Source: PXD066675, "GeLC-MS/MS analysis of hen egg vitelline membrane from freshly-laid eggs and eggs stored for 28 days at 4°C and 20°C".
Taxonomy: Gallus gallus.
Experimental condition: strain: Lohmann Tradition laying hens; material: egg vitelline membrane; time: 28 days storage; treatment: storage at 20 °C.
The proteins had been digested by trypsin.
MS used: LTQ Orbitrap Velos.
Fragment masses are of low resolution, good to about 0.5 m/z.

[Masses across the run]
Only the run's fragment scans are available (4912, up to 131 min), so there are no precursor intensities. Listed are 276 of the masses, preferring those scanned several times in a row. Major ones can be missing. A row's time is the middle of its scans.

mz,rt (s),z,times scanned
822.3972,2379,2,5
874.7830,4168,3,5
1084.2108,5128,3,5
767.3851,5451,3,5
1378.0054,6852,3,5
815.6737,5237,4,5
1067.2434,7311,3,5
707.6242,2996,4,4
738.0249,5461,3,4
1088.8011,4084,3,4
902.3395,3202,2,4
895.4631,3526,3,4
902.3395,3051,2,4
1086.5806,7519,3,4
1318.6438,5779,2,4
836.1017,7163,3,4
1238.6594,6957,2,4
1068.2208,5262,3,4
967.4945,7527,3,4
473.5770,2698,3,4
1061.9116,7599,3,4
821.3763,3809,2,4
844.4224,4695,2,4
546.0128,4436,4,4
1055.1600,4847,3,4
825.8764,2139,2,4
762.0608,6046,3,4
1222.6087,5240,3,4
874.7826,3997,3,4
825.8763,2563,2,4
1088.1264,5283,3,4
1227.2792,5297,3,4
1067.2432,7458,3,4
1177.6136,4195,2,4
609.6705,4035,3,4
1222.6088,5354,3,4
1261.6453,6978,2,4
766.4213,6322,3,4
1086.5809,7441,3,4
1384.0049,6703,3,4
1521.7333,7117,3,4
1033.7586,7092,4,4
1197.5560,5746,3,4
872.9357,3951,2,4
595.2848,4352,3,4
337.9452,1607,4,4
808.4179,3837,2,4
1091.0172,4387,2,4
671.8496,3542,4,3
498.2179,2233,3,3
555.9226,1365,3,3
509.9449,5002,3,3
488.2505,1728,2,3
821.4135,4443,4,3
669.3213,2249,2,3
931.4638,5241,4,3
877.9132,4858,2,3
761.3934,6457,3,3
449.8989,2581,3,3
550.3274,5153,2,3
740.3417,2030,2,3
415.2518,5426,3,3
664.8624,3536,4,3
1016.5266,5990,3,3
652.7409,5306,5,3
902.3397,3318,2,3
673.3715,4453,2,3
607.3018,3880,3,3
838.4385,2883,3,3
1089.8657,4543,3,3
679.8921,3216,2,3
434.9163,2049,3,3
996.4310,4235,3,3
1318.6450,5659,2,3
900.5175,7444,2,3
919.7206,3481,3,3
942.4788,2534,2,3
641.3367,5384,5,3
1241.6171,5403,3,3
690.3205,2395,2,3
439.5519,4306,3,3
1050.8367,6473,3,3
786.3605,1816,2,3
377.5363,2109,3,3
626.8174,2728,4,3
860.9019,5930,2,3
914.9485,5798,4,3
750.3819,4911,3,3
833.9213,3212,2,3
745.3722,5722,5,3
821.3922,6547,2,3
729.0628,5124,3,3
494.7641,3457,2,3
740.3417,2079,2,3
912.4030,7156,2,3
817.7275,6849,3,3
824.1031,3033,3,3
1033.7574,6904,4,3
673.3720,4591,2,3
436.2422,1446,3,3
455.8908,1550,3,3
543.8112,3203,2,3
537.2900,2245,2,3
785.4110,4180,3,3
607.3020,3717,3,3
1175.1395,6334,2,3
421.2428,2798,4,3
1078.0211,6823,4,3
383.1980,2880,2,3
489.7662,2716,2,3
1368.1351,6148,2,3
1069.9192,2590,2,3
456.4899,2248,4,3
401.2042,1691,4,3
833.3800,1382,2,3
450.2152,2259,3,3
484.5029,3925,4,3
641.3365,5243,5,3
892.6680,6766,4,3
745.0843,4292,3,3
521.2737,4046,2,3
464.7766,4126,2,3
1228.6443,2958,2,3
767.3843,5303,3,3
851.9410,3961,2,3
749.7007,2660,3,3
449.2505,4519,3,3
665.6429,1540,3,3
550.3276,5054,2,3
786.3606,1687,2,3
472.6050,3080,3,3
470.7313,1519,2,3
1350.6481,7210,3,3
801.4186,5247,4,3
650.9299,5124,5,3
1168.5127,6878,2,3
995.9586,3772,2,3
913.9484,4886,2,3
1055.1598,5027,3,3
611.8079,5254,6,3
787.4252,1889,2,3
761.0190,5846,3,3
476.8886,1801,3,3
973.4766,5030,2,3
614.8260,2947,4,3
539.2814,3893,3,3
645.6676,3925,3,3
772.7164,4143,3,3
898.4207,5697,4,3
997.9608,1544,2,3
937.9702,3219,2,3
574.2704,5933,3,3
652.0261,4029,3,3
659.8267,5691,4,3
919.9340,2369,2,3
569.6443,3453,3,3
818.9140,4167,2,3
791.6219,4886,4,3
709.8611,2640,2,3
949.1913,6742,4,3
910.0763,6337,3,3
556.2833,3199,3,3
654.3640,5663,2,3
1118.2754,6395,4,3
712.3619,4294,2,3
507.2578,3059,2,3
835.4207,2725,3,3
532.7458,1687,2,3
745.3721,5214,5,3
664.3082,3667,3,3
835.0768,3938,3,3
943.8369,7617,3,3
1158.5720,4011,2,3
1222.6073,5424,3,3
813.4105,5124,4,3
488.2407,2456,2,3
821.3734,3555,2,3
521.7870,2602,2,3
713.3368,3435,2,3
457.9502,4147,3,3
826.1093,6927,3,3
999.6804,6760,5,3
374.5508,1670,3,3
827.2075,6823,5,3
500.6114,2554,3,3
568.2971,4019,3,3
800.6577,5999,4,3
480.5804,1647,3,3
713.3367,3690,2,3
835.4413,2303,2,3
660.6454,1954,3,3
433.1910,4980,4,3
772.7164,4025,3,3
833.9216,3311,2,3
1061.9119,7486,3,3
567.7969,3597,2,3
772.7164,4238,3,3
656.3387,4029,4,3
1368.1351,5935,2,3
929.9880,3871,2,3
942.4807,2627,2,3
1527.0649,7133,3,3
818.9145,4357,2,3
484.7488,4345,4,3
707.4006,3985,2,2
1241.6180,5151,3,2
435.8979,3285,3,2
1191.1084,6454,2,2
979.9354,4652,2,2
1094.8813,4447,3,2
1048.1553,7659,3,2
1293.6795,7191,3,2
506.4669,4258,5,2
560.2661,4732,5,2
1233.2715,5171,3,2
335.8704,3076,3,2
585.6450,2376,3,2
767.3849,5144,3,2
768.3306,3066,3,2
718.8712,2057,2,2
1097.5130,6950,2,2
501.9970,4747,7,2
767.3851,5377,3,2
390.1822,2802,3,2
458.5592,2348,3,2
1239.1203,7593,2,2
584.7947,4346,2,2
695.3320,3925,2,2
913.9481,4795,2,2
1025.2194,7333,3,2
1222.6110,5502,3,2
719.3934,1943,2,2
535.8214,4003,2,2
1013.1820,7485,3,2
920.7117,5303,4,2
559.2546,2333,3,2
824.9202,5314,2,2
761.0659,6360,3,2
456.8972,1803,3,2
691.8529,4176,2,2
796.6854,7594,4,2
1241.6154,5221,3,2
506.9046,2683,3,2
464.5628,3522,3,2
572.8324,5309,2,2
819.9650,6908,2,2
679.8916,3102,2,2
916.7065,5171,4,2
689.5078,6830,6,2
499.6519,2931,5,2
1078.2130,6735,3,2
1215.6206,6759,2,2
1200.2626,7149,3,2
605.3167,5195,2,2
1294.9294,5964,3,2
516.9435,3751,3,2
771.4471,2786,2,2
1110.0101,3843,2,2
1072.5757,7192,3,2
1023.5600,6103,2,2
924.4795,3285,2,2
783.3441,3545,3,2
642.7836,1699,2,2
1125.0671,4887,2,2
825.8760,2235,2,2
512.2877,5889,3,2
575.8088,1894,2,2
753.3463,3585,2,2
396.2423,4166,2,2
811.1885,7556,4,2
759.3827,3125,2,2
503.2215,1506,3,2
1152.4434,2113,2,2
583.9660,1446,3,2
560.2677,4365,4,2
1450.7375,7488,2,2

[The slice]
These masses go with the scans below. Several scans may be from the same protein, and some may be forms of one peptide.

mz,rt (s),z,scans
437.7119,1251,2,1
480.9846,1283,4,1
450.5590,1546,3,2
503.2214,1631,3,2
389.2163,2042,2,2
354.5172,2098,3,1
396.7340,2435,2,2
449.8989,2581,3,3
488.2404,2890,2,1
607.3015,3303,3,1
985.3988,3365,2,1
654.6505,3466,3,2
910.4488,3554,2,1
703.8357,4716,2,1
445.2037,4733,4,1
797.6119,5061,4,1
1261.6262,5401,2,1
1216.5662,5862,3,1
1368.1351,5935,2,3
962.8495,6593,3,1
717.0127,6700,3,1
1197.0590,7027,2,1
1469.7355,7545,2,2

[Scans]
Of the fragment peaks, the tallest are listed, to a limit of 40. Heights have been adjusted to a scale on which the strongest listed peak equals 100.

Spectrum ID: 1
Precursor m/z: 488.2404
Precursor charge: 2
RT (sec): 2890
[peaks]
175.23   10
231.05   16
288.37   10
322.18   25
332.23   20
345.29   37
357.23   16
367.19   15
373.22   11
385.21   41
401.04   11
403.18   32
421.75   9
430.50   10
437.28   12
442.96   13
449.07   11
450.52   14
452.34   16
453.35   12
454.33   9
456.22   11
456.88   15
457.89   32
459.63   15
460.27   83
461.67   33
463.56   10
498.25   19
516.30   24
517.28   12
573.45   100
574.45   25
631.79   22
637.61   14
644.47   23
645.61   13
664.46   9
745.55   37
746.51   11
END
Proposed sequence: MVGGGGGGVER - 90%
Fragment matches: 573.45 is b8 | 460.27 is y4 | 345.29 is b4 | 745.55 is y9 | 403.18 is y3 | 516.30 is b7 | 498.25 is b7-18 | 231.05 is b2 | 746.51 is y9 M+1 | 288.37 is b3 | 175.23 is y1

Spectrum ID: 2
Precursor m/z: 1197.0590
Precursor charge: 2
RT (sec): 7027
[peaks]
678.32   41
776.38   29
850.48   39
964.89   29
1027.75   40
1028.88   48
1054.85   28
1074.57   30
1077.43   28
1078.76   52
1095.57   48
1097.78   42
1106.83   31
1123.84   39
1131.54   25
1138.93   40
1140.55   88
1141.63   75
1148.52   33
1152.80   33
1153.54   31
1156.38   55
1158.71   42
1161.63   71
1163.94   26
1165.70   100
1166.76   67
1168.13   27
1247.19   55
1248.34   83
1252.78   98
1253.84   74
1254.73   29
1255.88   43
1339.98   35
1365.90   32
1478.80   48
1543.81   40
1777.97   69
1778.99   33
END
Proposed sequence: DVRSGDM[+15.9949]HLLDLESMGKSSDGK - 30% or DVRSGDMH[+15.9949]LLDLESMGKSSDGK - 5% or something unlisted - 65%
The site of the modification is ambiguous.
Fragment matches for the first candidate: 1253.84 is y12 | 1255.88 is b11 | 1138.93 is y11 | 1027.75 is b9 | 1123.84 is b10-17 | 1254.73 is y12 M+1

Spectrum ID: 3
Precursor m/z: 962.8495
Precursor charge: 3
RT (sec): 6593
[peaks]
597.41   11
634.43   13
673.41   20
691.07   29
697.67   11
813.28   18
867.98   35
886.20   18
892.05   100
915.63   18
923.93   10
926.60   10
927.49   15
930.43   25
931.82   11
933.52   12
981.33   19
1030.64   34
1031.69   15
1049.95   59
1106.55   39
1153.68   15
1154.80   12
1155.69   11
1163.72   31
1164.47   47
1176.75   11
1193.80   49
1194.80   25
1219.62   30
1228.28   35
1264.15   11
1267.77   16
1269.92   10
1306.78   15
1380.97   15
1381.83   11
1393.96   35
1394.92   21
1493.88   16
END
Proposed sequence: VDAFQDLHNLNLLSLYDNKLQTIAK - 99%
Fragment matches: 1049.95 is y18^2 | 1193.80 is y10 | 1164.47 is b20^2 | 1106.55 is y19^2 | 1393.96 is y12 | 867.98 is y15^2 or y22^3 | 1030.64 is y9 | 1163.72 is y20^2 | 691.07 is b12^2 | 1194.80 is y10 M+1 | 1394.92 is y12 M+1 | 673.41 is y6 | 981.33 is y17^2 | 915.63 is y8 | 1267.77 is b11 | 1493.88 is b13 | 1306.78 is y11 | 1031.69 is y9 M+1 | 1153.68 is b10 | 634.43 is b11^2 | 1154.80 is b10 M+1 | 597.41 is y10^2 | 1176.75 is y10-17 | 697.67 is y12^2 | 923.93 is y16^2 or y24-18^3 | 1269.92 is b22-18^2 | 926.60 is b8

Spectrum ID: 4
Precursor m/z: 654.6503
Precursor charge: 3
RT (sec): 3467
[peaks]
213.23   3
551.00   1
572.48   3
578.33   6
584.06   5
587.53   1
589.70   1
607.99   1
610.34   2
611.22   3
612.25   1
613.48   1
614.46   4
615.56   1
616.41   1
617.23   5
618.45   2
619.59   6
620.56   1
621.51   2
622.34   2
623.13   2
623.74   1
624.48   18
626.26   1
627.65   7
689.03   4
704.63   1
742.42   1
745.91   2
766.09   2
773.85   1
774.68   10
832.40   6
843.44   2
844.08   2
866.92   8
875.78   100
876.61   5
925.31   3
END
Proposed sequence: IVSDGNGM[+15.9949]NAWVAWRNR - 35% or something unlisted - 65%
Fragment matches: 875.78 is y15^2 | 774.68 is y13^2 | 584.06 is y15^3 | 617.23 is y16^3 | 614.46 is y4-17 | 689.03 is y11^2 | 213.23 is b2 | 572.48 is b11-18^2 | 615.56 is y4-17 M+1

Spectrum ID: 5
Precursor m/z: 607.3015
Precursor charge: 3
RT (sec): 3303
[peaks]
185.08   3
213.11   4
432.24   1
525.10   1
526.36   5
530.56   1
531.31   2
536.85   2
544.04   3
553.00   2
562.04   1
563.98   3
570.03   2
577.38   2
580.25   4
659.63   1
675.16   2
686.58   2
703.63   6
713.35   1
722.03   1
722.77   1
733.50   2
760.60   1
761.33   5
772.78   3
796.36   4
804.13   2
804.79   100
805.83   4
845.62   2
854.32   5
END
Proposed sequence: KIVSDGNGMNAW[+15.9949]VAWR - 25% or something unlisted - 75%
Fragment matches: 804.79 is y6 | 526.36 is b5-17 | 805.83 is y6 M+1 | 733.50 is y5

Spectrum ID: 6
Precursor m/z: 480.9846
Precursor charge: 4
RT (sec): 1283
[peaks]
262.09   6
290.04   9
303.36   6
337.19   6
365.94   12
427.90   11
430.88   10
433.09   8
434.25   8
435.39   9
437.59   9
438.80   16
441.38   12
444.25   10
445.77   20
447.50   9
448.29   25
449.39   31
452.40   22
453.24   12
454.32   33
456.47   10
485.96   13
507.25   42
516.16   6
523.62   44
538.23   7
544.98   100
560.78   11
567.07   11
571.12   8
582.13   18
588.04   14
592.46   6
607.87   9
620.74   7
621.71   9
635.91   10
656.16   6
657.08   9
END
Proposed sequence: unassigned

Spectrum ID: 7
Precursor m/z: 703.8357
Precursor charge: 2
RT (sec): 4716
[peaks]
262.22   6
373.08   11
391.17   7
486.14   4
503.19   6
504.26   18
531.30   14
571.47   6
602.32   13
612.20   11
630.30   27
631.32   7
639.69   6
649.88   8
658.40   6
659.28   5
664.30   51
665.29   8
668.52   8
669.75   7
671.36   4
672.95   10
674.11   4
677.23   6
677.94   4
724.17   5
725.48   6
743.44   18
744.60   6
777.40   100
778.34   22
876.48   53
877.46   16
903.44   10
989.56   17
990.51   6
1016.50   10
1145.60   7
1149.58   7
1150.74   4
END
Proposed sequence: AGEC[+57.0215]LVLC[+57.0215]LEDK - 99%
Fragment matches: 777.40 is y6 | 876.48 is y7 | 664.30 is y5 | 630.30 is b6 | 778.34 is y6 M+1 | 743.44 is b7 | 504.26 is y4 | 989.56 is y8 | 877.46 is y7 M+1 | 531.30 is b5 | 602.32 is a6 | 612.20 is b6-18 | 903.44 is b8 | 1016.50 is b9 | 668.52 is y11^2 | 665.29 is y5 M+1 | 391.17 is y3 | 631.32 is b6 M+1 | 1145.60 is b10 | 1149.58 is y9 | 744.60 is b7 M+1 | 262.22 is y2 | 503.19 is a5 | 990.51 is y8 M+1 | 725.48 is b7-18 | 1150.74 is y9 M+1

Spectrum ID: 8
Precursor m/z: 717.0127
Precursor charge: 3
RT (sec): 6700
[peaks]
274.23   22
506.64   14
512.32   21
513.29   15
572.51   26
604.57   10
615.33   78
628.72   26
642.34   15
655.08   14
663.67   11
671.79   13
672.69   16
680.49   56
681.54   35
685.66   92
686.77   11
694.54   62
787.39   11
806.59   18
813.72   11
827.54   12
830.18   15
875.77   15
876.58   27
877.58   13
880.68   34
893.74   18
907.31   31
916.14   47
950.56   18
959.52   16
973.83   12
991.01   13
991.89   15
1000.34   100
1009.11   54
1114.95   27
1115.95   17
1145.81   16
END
Proposed sequence: NLC[+57.0215]NIPC[+57.0215]SALLSSDITASVN - 90%
Fragment matches: 1000.34 is b19-18^2 | 615.33 is b5 | 694.54 is b6-18 | 1009.11 is b19^2 | 916.14 is b17^2 | 880.68 is b16^2 | 907.31 is b17-18^2 | 876.58 is y9-17 | 572.51 is b10^2 | 806.59 is y8 | 950.56 is b18-18^2 | 893.74 is y9 | 672.69 is b12^2 | 959.52 is b8 | 830.18 is b15^2 | 877.58 is y9-17 M+1 | 663.67 is b12-18^2 | 604.57 is y6

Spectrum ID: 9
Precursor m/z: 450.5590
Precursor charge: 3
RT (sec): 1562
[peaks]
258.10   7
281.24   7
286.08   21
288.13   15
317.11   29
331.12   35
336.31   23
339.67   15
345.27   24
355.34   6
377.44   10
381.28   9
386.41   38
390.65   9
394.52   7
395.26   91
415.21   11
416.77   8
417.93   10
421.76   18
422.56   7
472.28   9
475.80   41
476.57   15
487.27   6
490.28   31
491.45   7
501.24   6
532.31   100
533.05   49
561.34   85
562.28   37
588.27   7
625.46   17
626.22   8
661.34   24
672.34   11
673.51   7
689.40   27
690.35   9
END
Proposed sequence: C[+57.0215]KGTDVQAW[+15.9949]IR - 90%
Fragment matches: 561.34 is y4 | 331.12 is b6^2 | 490.28 is y3 | 689.40 is y5 | 345.27 is y5^2 | 661.34 is b6 | 421.76 is b8-18^2 | 288.13 is y2 | 672.34 is y5-17 | 472.28 is y3-18 | 690.35 is y5 M+1 | 588.27 is b10^2 | 281.24 is y4^2 | 491.45 is y3 M+1

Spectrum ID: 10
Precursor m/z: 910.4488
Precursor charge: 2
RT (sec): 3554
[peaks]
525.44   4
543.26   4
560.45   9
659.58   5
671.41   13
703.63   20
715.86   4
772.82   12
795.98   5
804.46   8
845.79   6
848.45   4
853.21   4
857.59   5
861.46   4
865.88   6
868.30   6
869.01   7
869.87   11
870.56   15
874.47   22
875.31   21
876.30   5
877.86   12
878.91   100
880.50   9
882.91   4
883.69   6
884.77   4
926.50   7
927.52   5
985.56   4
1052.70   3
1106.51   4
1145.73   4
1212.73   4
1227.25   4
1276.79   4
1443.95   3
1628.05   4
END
Proposed sequence: unknown

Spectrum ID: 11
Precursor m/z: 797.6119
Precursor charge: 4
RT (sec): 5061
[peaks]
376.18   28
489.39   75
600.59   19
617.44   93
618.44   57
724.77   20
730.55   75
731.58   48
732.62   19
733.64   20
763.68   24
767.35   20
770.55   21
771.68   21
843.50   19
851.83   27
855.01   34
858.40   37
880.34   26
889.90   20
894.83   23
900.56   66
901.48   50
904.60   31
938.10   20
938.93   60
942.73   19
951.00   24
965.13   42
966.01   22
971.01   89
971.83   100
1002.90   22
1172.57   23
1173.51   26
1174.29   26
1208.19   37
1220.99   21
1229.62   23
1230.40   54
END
Proposed sequence: not identified

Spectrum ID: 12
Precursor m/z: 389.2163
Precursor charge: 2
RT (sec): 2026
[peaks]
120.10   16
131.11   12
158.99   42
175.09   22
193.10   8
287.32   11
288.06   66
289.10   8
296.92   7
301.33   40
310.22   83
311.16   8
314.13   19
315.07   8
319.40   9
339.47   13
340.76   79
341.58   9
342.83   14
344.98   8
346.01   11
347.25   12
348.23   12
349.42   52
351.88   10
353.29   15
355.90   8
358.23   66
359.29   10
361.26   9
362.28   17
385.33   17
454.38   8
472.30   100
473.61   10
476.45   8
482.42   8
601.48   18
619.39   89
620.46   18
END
Proposed sequence: GTFSPLR - 98%
Fragment matches: 472.30 is y4 | 619.39 is y5 | 310.22 is y5^2 | 288.06 is y2 | 158.99 is b2 | 175.09 is y1 | 620.46 is y5 M+1 | 385.33 is y3 | 120.10 is F immonium | 131.11 is a2 | 454.38 is y4-18

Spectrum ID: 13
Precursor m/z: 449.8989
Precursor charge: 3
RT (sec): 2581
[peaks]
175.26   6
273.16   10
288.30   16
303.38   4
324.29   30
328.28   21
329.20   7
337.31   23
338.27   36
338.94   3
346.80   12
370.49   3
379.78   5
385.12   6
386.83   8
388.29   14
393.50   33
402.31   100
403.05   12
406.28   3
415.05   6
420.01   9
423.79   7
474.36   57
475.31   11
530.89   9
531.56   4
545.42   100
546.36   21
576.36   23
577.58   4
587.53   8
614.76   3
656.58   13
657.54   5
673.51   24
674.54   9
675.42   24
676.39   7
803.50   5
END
Proposed sequence: C[+71.0371]KGTDVQAWIR - 75% or something unlisted - 25%
Fragment matches: 545.42 is y4 | 402.31 is b7^2 | 474.36 is y3 | 338.27 is b6^2 | 393.50 is b7-18^2 | 673.51 is y5 | 675.42 is b6 | 576.36 is b5 | 337.31 is y5^2 | 546.36 is y4 M+1 | 288.30 is y2 | 475.31 is y3 M+1 | 273.16 is y4^2 | 530.89 is b9^2 | 674.54 is y5 M+1 | 386.83 is y6^2 | 676.39 is b6 M+1 | 175.26 is y1 | 803.50 is b7 | 303.38 is b2

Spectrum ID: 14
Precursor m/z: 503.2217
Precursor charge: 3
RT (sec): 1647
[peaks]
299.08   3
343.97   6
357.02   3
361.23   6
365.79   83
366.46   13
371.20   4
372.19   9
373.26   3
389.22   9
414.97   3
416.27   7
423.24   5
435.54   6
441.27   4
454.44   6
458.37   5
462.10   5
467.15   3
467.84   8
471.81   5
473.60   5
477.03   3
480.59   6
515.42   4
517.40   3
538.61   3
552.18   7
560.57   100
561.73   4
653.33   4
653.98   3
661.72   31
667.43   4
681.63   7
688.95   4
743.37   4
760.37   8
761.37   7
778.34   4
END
Proposed sequence: W[+15.9949]WC[+57.0215]NDGRTPGSR - 40% or WW[+15.9949]C[+57.0215]NDGRTPGSR - 35% or something unlisted - 25%
The site of the modification is ambiguous.
Fragment matches for the first candidate: 560.57 is y10^2 | 365.79 is y7^2 | 372.19 is b2-17 | 389.22 is b2 | 760.37 is b5-18 | 416.27 is y4 | 361.23 is a2 | 423.24 is y8^2 | 653.33 is y11^2 | 778.34 is b5 | 517.40 is y5 | 373.26 is b2-17 M+1

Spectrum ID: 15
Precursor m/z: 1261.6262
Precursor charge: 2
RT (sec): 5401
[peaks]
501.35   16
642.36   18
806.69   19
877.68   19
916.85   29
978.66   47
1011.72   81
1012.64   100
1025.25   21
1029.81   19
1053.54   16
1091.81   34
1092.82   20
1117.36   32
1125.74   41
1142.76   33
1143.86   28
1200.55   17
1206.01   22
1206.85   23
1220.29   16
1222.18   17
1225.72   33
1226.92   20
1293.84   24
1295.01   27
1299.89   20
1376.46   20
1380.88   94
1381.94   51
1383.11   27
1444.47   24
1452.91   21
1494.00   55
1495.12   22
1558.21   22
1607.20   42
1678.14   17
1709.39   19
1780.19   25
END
Proposed sequence: LC[+57.0215]NIPC[+57.0215]SALLSSDITASVNC[+57.0215]AKK - 99%
Fragment matches: 1012.64 is b9-17 | 1380.88 is y13 | 1011.72 is b9-18 or y19^2 | 1494.00 is y14 | 1381.94 is y13 M+1 | 978.66 is y9 | 1607.20 is y15 | 1091.81 is y10 | 1142.76 is b10 | 1143.86 is b10 M+1 | 1293.84 is y12 | 1206.85 is y11 | 1495.12 is y14 M+1 | 1299.89 is b12-17 | 1092.82 is y10 M+1 | 877.68 is y8 | 1029.81 is b9 | 806.69 is y7 | 1678.14 is y16 | 501.35 is b4

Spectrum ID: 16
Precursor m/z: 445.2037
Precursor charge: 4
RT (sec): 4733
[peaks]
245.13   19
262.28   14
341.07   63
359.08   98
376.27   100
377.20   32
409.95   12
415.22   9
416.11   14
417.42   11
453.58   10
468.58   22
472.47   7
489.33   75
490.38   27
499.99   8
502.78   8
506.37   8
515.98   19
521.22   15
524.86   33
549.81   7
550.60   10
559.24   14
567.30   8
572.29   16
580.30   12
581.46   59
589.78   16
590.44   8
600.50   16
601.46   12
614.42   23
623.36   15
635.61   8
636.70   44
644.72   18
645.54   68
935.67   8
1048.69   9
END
Proposed sequence: NTDGSTDYGILQINSR + an aluminium ion in place of three protons (+23.958 Da) (site open) - 40% or something unlisted - 60%
Fragment matches: 376.27 is y3 | 489.33 is y4 | 645.54 is b12^2 | 581.46 is b11^2 | 636.70 is b12-18^2 | 524.86 is b10^2 | 377.20 is y3 M+1 | 490.38 is y4 M+1 | 468.58 is b9^2 | 515.98 is b10-18^2 | 245.13 is y2-17 or y4^2 | 589.78 is y10^2 | 572.29 is a6 or b11-18^2 | 600.50 is b6 or y5-17 | 262.28 is y2 | 1048.69 is b10 | 472.47 is y4-17

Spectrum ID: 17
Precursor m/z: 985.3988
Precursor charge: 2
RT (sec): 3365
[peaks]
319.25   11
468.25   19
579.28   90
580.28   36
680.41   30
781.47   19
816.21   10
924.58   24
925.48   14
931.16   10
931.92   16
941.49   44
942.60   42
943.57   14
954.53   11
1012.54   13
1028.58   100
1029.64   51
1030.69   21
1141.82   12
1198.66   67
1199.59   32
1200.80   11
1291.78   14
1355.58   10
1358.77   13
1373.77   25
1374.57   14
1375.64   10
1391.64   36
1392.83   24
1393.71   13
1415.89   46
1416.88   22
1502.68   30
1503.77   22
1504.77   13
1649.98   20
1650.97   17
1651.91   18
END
Proposed sequence: C[+57.0215]C[+57.0215]FSGC[+57.0215]GLSC[+57.0215]TTPYTAK - 99%
Fragment matches: 1028.58 is y9 | 579.28 is y5 | 1198.66 is y11 | 1029.64 is y9 M+1 | 1415.89 is y13 | 941.49 is y8 | 1391.64 is b12 | 580.28 is y5 M+1 | 1199.59 is y11 M+1 | 1502.68 is y14 | 680.41 is y6 | 1373.77 is b12-18 | 1392.83 is b12 M+1 | 924.58 is y8-17 or b8-18 | 1503.77 is y14 M+1 | 1416.88 is y13 M+1 | 1649.98 is y15 | 781.47 is y7 | 468.25 is b3 | 1650.97 is y15 M+1 | 1374.57 is b12-18 M+1 | 1358.77 is y12 | 1141.82 is y10 | 319.25 is y3

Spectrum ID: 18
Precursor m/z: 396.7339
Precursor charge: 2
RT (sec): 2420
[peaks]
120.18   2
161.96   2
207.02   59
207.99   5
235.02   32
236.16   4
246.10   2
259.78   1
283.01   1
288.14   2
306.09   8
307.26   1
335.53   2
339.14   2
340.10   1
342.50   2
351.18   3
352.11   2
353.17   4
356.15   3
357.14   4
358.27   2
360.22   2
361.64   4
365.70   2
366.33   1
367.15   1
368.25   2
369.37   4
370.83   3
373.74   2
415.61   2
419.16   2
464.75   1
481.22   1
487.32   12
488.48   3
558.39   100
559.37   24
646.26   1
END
Proposed sequence: SFALQVK - 99%
Fragment matches: 558.39 is y5 | 207.02 is a2 | 235.02 is b2 | 559.37 is y5 M+1 | 487.32 is y4 | 306.09 is b3 | 353.17 is y6^2 | 357.14 is y3-17 | 488.48 is y4 M+1 | 356.15 is y3-18 | 246.10 is y2 | 288.14 is b3-18

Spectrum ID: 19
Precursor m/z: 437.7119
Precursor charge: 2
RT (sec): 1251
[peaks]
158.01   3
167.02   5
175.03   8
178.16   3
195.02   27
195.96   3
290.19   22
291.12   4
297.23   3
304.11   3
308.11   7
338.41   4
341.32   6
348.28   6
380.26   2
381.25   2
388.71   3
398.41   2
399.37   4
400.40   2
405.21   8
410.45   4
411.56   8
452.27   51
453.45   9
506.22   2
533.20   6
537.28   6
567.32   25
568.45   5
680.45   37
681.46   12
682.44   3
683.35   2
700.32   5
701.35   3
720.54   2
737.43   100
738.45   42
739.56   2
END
Proposed sequence: HGLDNYR - 99%
Fragment matches: 737.43 is y6 | 452.27 is y3 | 738.45 is y6 M+1 | 680.45 is y5 | 195.02 is b2 | 567.32 is y4 | 290.19 is b3-18 | 681.46 is y5 M+1 | 453.45 is y3 M+1 | 405.21 is b4-18 | 175.03 is y1 | 308.11 is b3 | 537.28 is b5 | 700.32 is b6 | 568.45 is y4 M+1 | 167.02 is a2 | 338.41 is y2 | 701.35 is b6 M+1

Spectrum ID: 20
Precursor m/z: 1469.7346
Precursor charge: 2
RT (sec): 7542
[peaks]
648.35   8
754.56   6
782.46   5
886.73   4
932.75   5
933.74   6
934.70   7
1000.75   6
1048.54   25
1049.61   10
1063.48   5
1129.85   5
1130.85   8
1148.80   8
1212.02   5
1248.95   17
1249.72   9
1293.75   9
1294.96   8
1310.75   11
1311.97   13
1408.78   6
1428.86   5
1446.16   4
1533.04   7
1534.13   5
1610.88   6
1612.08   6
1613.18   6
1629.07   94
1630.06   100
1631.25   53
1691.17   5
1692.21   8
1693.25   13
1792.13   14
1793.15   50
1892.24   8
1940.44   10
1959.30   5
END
Proposed sequence: ATLVC[+57.0215]LINDFYPSPVTVDWVIDGSTR - 90%
Fragment matches: 1630.06 is y15 M+1 | 1629.07 is y15 | 1048.54 is y9 | 1248.95 is y11 | 1792.13 is y16 or b16 | 1310.75 is b11 | 1049.61 is y9 M+1 | 1293.75 is b11-17 | 1130.85 is b10-17 or y10-17 | 648.35 is y6 | 933.74 is y8 | 1610.88 is y15-18 | 1000.75 is b9 | 754.56 is b7-17 | 1691.17 is b15

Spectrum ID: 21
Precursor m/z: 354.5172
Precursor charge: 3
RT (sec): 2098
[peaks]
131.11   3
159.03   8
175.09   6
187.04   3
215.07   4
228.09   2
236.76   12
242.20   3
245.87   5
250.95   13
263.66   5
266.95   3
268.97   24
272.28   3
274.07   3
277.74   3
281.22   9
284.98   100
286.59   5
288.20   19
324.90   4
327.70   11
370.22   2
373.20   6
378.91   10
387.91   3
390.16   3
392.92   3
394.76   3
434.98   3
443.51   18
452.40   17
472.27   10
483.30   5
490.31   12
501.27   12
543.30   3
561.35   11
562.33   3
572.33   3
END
Compared with scan 9, the neutral mass is about 288.13 Da lighter. The peaks in common include that scan's y2, y3, y4 and y4^2. Moved by the same mass: scan 9's b6 to 373.20 (b4 here).
Proposed sequence: GTDVQAW[+15.9949]IR - 90%
Fragment matches: 288.20 is y2 | 452.40 is y7^2 | 490.31 is y3 | 501.27 is b5 | 561.35 is y4 | 378.91 is b7-18^2 | 472.27 is y3-18 | 281.22 is y4^2 | 159.03 is b2 | 175.09 is y1 | 373.20 is b4 | 394.76 is y6^2 | 274.07 is b3 | 572.33 is b6 | 562.33 is y4 M+1 | 131.11 is a2

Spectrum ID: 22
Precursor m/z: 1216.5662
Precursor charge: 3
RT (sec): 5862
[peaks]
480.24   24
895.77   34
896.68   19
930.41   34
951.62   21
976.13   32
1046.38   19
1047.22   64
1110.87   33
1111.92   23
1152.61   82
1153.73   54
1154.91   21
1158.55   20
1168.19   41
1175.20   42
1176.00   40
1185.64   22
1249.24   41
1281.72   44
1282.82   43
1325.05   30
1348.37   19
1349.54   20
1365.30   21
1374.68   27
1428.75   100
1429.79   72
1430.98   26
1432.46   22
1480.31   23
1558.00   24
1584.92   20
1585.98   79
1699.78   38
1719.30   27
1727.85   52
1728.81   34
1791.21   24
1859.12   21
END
Proposed sequence: H[+57.0215]GLDNYRGYSLGNWVC[+57.0215]AAKFESNFNTQATNR - 15% or [+57.0215]-HGLDNYRGYSLGNWVC[+57.0215]AAKFESNFNTQATNR - 15% or HGLD[+57.0215]NYRGYSLGNWVC[+57.0215]AAKFESNFNTQATNR - 10% or something unlisted - 60%
The site of the modification is ambiguous.
Fragment matches for the first candidate: 1428.75 is y12 | 1152.61 is y10 | 1429.79 is y12 M+1 | 1153.73 is y10 M+1 | 1281.72 is y11 | 1282.82 is y11 M+1 | 1175.20 is b20-18^2 | 895.77 is b15^2 | 930.41 is y16^2 | 1110.87 is b19^2 | 480.24 is b4 | 951.62 is y8 | 1859.12 is y16 | 1584.92 is y27^2 | 1349.54 is b23^2 | 1046.38 is b18^2

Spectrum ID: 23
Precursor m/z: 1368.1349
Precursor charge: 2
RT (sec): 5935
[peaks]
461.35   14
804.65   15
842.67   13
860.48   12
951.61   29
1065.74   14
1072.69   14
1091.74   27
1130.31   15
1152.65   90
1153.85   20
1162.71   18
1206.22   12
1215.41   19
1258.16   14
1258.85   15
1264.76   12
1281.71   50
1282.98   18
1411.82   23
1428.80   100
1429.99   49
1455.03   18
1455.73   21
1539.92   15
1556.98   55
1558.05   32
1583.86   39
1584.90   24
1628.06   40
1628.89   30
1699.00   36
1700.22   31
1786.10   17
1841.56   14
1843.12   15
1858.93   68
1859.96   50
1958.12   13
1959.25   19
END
Proposed sequence: GYSLGNWVC[+57.0215]AAKFESNFNTQATNR - 99%
Fragment matches: 1428.80 is y12 | 1152.65 is y10 | 1858.93 is y16 | 1556.98 is y13 | 1859.96 is y16 M+1 | 1281.71 is y11 | 1429.99 is y12 M+1 | 1628.06 is y14 | 1583.86 is b14 | 1699.00 is y15 | 1558.05 is y13 M+1 | 1628.89 is y14 M+1 | 951.61 is y8 | 1091.74 is b10-17 | 1584.90 is b14 M+1 | 1411.82 is y12-17 | 1153.85 is y10 M+1 | 1959.25 is y17 M+1 | 1162.71 is b11-17 | 804.65 is y7 | 1539.92 is y13-17 | 1065.74 is y9 | 1258.16 is y22^2 | 1072.69 is y18^2 | 461.35 is y4 | 1958.12 is y17 | 860.48 is b8-17 | 1264.76 is y11-17

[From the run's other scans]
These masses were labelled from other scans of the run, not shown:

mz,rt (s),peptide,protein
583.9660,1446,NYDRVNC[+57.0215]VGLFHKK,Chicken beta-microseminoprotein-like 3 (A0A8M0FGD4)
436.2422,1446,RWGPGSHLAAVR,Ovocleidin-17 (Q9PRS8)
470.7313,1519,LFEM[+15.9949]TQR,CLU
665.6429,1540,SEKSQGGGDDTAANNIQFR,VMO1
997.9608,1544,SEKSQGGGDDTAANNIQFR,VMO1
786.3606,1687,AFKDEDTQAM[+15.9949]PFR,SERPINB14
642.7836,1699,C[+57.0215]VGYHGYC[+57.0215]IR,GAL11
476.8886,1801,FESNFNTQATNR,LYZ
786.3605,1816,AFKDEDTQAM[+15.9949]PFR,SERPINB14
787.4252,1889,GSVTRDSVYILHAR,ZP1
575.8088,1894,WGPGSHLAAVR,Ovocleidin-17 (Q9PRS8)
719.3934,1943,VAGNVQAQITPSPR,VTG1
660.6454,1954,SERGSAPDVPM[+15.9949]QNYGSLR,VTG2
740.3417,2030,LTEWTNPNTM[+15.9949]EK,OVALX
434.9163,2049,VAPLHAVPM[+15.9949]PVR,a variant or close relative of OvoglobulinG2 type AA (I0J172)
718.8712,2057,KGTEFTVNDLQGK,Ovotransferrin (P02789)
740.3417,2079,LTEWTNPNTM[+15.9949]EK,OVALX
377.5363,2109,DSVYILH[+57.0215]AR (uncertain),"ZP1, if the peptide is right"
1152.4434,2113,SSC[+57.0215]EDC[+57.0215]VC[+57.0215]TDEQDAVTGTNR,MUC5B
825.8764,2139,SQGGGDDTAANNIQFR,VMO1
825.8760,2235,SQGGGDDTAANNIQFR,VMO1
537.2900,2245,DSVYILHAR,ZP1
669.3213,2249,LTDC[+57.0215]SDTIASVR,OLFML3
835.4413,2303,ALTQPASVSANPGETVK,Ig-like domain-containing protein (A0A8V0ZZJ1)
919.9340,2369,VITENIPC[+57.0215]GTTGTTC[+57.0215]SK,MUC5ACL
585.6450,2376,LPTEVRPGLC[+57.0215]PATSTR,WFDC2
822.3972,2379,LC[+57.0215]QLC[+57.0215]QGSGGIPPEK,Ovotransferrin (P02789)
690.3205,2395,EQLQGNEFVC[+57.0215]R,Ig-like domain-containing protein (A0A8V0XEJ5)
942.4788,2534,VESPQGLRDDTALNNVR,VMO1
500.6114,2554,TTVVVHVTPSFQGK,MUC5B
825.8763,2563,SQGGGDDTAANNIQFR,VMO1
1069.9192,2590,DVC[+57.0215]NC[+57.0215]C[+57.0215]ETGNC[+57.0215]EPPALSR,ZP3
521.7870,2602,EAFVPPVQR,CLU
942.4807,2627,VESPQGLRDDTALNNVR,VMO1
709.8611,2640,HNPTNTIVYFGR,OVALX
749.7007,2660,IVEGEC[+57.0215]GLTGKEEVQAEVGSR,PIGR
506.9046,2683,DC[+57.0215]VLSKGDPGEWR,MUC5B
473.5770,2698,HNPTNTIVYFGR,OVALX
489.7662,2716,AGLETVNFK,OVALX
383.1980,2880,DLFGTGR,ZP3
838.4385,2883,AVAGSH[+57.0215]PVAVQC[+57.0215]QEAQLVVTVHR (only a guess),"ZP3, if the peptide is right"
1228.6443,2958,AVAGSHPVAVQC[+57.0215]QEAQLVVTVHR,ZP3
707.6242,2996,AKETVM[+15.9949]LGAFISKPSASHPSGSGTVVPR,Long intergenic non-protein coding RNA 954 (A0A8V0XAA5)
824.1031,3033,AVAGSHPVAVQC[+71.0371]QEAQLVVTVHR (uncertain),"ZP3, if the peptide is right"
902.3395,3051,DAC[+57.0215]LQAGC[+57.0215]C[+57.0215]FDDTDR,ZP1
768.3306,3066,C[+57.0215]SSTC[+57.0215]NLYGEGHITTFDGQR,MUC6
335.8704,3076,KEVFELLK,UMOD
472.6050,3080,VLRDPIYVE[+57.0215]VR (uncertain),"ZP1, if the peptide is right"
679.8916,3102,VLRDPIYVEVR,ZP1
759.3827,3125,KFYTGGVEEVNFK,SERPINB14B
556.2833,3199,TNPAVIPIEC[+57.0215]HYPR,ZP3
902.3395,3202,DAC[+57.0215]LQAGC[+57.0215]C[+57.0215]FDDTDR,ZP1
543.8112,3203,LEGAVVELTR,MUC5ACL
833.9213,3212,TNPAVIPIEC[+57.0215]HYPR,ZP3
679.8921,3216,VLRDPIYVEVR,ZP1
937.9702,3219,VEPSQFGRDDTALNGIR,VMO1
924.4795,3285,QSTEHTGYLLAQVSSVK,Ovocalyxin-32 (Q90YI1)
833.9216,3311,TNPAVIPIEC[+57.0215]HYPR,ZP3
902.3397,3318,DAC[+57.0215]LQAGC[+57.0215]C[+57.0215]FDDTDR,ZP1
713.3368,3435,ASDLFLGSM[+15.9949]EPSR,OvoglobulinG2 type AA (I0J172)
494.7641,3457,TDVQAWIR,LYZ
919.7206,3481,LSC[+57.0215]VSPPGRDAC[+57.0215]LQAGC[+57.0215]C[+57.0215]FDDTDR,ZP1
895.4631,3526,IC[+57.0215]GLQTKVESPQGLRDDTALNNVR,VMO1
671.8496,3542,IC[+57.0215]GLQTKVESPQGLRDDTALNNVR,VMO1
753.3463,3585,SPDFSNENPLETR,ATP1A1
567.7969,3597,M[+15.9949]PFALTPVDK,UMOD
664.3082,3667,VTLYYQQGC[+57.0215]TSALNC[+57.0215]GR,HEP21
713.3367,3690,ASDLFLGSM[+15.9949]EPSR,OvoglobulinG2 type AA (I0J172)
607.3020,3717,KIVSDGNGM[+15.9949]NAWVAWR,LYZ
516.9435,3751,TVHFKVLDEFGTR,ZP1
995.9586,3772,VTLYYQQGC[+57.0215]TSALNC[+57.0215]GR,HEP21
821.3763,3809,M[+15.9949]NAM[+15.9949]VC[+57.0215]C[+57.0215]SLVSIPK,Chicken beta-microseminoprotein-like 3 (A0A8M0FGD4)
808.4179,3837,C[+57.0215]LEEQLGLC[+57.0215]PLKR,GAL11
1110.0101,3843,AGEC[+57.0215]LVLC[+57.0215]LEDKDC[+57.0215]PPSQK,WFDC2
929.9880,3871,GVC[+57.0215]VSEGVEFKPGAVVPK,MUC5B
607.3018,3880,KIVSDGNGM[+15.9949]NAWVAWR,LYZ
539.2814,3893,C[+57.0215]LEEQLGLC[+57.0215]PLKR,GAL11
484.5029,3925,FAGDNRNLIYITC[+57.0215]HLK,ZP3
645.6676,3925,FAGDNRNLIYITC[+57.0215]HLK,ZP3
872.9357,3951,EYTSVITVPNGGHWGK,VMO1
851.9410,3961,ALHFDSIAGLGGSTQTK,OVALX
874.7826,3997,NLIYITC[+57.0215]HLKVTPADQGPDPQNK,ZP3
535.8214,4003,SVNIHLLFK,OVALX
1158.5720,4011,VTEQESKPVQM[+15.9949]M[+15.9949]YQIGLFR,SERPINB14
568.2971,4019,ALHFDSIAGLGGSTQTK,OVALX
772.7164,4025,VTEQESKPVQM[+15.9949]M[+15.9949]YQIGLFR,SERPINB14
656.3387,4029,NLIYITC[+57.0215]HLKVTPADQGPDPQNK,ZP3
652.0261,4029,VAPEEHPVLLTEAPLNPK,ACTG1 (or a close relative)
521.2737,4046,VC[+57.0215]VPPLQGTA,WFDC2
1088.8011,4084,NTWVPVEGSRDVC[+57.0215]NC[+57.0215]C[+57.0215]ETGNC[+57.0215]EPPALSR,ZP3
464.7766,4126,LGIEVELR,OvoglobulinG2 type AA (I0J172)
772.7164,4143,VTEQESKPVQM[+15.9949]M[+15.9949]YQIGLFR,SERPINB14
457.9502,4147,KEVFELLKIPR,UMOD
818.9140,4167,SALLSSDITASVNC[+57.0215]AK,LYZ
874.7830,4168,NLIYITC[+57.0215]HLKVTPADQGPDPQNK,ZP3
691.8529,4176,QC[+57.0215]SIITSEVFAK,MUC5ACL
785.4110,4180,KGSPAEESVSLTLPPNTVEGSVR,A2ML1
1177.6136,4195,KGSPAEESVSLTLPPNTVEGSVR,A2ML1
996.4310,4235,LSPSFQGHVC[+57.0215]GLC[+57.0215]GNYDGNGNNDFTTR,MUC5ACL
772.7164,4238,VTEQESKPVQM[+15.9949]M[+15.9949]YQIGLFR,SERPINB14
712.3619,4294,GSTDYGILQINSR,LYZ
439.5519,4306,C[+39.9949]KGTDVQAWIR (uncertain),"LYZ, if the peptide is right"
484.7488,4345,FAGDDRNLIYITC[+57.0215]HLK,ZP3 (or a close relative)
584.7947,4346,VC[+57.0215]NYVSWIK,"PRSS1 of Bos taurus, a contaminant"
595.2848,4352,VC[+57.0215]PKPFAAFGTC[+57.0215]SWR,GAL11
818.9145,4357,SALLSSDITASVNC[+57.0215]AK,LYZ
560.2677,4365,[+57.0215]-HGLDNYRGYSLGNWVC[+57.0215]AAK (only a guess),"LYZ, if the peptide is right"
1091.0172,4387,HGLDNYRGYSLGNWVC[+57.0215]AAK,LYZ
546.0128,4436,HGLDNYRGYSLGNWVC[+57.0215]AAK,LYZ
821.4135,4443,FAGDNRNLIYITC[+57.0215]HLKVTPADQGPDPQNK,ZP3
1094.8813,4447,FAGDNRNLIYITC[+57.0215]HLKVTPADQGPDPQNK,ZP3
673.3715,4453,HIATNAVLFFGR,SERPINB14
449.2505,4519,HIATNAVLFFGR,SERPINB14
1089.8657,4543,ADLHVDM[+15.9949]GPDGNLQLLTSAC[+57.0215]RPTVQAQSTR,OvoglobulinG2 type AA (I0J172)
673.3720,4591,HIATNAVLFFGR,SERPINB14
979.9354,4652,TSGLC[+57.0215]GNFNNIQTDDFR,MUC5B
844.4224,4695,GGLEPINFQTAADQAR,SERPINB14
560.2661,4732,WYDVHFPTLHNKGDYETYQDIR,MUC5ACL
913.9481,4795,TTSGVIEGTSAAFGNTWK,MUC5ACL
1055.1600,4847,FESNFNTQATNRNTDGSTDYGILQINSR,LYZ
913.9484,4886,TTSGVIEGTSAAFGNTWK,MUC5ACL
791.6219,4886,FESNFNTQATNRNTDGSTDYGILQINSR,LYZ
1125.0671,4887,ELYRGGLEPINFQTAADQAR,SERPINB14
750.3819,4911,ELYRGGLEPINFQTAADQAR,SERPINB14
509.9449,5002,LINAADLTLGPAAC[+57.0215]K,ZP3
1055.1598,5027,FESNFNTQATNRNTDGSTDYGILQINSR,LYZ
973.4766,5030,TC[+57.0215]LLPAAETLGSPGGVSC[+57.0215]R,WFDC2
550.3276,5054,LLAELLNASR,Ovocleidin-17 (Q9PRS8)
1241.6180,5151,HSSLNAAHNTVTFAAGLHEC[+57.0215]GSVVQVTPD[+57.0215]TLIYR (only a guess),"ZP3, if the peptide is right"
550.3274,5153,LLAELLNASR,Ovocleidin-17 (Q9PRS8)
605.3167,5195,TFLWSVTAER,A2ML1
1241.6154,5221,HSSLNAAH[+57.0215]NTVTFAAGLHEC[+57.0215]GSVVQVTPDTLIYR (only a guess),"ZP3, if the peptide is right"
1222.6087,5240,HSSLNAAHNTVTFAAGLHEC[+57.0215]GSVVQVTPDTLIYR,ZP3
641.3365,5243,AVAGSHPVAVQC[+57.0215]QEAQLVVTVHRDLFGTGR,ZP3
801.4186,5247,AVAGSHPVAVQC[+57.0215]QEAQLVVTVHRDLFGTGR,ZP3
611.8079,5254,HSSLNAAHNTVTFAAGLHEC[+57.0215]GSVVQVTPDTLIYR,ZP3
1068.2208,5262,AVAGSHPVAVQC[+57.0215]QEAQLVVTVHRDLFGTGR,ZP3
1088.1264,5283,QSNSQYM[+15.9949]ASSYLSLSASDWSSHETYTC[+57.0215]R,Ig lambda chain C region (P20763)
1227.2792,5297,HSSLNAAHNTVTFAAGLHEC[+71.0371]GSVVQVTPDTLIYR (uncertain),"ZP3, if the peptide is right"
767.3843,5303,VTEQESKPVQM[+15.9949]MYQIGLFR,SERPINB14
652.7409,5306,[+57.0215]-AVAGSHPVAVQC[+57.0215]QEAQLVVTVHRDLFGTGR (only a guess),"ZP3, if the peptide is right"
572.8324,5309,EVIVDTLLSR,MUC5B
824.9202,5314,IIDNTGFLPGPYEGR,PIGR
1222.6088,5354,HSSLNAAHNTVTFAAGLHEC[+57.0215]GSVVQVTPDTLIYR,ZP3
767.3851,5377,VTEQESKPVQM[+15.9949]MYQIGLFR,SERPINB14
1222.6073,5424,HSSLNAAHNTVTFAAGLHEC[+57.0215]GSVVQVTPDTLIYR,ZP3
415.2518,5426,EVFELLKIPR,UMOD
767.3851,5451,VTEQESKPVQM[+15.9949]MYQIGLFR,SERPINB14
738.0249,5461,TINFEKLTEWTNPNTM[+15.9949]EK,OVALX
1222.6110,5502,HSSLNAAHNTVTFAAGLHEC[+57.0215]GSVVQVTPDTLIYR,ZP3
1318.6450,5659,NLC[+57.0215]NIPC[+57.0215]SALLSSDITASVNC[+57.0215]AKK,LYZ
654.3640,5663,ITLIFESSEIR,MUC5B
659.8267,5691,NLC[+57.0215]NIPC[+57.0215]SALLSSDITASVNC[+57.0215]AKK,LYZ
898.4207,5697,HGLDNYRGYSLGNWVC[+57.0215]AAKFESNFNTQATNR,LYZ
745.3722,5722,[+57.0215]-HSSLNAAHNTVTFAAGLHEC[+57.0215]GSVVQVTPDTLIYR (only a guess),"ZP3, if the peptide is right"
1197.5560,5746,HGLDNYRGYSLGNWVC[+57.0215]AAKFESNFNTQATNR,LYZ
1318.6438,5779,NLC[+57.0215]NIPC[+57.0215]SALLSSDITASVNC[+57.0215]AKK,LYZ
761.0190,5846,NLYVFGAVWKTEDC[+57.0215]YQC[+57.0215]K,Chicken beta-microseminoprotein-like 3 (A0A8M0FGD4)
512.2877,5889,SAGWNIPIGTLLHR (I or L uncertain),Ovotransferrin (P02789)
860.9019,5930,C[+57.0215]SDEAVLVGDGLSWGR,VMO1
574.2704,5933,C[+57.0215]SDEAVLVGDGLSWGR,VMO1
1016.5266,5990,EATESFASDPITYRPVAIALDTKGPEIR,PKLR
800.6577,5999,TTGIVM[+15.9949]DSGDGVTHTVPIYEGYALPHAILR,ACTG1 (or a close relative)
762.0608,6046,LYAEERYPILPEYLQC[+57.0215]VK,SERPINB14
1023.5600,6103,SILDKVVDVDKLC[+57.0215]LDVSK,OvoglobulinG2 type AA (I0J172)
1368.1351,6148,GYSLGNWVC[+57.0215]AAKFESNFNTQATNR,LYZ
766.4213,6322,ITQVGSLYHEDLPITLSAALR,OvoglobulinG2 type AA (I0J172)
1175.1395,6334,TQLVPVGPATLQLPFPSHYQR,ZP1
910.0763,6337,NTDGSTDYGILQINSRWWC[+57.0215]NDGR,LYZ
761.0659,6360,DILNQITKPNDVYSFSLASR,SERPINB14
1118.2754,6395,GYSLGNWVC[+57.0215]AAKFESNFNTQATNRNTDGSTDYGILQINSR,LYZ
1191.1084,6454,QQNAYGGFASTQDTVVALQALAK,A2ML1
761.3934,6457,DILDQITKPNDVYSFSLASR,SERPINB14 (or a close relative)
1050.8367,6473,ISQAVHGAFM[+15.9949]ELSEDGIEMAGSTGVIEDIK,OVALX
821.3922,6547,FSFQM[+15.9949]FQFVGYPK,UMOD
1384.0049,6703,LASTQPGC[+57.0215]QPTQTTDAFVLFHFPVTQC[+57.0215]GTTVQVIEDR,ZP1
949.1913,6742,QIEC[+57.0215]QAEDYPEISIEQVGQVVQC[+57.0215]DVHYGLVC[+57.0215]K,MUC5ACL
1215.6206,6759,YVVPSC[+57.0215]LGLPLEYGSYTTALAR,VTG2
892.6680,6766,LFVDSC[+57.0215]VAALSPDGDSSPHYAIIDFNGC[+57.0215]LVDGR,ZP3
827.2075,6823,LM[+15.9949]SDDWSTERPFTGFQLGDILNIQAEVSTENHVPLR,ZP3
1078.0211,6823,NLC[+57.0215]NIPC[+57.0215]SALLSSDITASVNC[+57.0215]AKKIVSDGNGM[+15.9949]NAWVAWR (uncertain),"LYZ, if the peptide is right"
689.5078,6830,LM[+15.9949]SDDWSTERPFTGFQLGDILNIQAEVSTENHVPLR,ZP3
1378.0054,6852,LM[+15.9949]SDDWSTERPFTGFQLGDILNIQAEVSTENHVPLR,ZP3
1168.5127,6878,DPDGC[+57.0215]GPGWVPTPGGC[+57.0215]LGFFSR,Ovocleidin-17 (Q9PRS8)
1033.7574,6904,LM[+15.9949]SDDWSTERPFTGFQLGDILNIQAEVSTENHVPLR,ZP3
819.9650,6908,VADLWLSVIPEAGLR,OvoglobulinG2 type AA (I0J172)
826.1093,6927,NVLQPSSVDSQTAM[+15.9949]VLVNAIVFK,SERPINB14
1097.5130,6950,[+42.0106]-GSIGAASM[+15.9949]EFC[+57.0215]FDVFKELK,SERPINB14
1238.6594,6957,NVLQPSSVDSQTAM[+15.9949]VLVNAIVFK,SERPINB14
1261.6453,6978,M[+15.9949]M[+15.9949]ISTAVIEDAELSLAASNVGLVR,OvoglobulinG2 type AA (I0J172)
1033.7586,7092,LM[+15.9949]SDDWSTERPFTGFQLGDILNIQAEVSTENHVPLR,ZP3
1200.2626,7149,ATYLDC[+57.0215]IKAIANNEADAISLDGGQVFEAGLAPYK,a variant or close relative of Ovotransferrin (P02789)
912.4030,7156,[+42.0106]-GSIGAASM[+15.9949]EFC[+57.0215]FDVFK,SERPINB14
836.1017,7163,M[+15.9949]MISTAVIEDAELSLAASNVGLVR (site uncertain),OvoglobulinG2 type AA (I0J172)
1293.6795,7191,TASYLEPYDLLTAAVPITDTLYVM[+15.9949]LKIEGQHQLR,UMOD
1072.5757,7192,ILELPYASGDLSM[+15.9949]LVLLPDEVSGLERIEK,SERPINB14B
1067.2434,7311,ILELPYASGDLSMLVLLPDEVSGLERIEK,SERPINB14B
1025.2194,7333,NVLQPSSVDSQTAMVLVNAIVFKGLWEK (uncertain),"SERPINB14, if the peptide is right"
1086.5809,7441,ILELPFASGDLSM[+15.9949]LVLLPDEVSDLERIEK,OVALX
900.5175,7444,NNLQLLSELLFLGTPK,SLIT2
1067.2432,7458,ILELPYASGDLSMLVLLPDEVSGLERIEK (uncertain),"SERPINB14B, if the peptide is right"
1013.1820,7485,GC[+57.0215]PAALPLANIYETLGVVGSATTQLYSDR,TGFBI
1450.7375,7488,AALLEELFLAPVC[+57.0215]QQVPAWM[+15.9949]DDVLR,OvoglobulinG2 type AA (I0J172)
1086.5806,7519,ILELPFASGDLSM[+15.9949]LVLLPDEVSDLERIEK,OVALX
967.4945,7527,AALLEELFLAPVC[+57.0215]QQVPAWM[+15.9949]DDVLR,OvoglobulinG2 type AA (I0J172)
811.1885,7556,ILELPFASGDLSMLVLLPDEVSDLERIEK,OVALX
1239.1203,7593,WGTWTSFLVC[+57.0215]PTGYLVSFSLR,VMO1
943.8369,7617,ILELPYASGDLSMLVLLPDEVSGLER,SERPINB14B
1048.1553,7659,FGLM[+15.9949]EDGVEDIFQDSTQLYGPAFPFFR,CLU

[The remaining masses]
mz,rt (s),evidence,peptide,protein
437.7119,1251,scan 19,HGLDNYR,LYZ
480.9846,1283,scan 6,unknown,-
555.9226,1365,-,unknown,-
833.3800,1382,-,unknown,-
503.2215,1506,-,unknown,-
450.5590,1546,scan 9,C[+57.0215]KGTDVQAW[+15.9949]IR,LYZ
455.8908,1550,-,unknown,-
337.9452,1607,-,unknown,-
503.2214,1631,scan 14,W[+15.9949]WC[+57.0215]NDGRTPGSR (only a guess),"LYZ, if the peptide is right"
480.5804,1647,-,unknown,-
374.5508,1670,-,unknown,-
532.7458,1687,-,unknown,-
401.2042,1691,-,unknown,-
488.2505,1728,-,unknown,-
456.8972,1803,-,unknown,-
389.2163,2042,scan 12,GTFSPLR,SLIT2
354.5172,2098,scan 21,GTDVQAW[+15.9949]IR,LYZ
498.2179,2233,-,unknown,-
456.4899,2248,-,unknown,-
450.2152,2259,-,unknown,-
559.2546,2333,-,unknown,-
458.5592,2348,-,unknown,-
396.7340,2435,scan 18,SFALQVK,A2ML1
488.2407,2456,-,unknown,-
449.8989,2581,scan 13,C[+71.0371]KGTDVQAWIR (uncertain),"LYZ, if the peptide is right"
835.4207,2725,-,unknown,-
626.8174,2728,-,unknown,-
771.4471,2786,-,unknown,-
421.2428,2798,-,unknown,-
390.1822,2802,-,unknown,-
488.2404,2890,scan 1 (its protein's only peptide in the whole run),MVGGGGGGVER,RING-type E3 ubiquitin transferase (A0A8V0XAL1) (rests on one peptide)
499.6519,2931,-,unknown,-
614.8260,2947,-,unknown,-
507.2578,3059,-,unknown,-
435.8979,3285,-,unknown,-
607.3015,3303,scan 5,KIVSDGNGMNAW[+15.9949]VAWR (only a guess),"LYZ, if the peptide is right"
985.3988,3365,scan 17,C[+57.0215]C[+57.0215]FSGC[+57.0215]GLSC[+57.0215]TTPYTAK,WFDC2
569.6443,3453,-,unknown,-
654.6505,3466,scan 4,IVSDGNGM[+15.9949]NAWVAWRNR (only a guess),"LYZ, if the peptide is right"
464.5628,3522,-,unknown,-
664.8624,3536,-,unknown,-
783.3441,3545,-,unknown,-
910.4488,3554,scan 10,unknown,-
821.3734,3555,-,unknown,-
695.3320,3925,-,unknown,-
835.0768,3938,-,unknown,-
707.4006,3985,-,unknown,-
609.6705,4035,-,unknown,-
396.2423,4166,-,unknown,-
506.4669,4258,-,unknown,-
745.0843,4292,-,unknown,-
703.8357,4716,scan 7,AGEC[+57.0215]LVLC[+57.0215]LEDK,WFDC2
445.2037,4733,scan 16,"NTDGSTDYGILQINSR plus an aluminium ion in place of three protons (+23.958 Da), site not determined (only a guess)","LYZ, if the peptide is right"
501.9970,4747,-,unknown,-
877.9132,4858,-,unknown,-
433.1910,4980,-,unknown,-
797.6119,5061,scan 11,unknown,-
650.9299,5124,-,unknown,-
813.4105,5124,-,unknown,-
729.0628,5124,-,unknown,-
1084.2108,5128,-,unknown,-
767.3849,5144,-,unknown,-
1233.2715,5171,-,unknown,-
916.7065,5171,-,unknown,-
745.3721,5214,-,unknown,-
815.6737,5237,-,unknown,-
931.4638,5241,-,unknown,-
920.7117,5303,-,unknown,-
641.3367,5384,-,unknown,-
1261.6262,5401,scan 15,LC[+57.0215]NIPC[+57.0215]SALLSSDITASVNC[+57.0215]AKK,LYZ
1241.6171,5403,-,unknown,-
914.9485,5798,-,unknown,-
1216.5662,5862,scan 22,H[+57.0215]GLDNYRGYSLGNWVC[+57.0215]AAKFESNFNTQATNR (only a guess),"LYZ, if the peptide is right"
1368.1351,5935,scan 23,GYSLGNWVC[+57.0215]AAKFESNFNTQATNR,LYZ
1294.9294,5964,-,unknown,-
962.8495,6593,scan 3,VDAFQDLHNLNLLSLYDNKLQTIAK,SLIT2
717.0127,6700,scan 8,NLC[+57.0215]NIPC[+57.0215]SALLSSDITASVN,LYZ
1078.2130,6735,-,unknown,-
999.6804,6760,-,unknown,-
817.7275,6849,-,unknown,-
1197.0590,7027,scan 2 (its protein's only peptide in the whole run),DVRSGDM[+15.9949]HLLDLESMGKSSDGK (only a guess),"RABGAP1, if the peptide is right (rests on one peptide)"
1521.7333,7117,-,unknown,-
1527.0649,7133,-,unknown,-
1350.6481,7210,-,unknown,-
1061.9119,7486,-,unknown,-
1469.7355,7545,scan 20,ATLVC[+57.0215]LINDFYPSPVTVDWVIDGSTR,Ig lambda chain C region (P20763)
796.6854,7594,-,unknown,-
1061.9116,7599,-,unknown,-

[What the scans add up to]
- Scans 3 and 12: 2 peptides of Slit homolog 2 protein (SLIT2, A0A8V0Y6V4). These scans cover residues 392-423 of its 1533 residues.
- Scans 7 and 17: 2 peptides of WAP four-disulfide core domain 2 (WFDC2, A0A8V0YTD7). These scans cover residues 172-188 and 246-257 of its 282 residues.
- Scans 8, 9, 15, 19, 21 and 23: 6 peptides of Lysozyme C (LYZ, P00698). These scans cover residues 33-63, 92-115 and 133-143 of its 147 residues. Scans 4, 5, 13, 14, 16 and 22 may belong here too.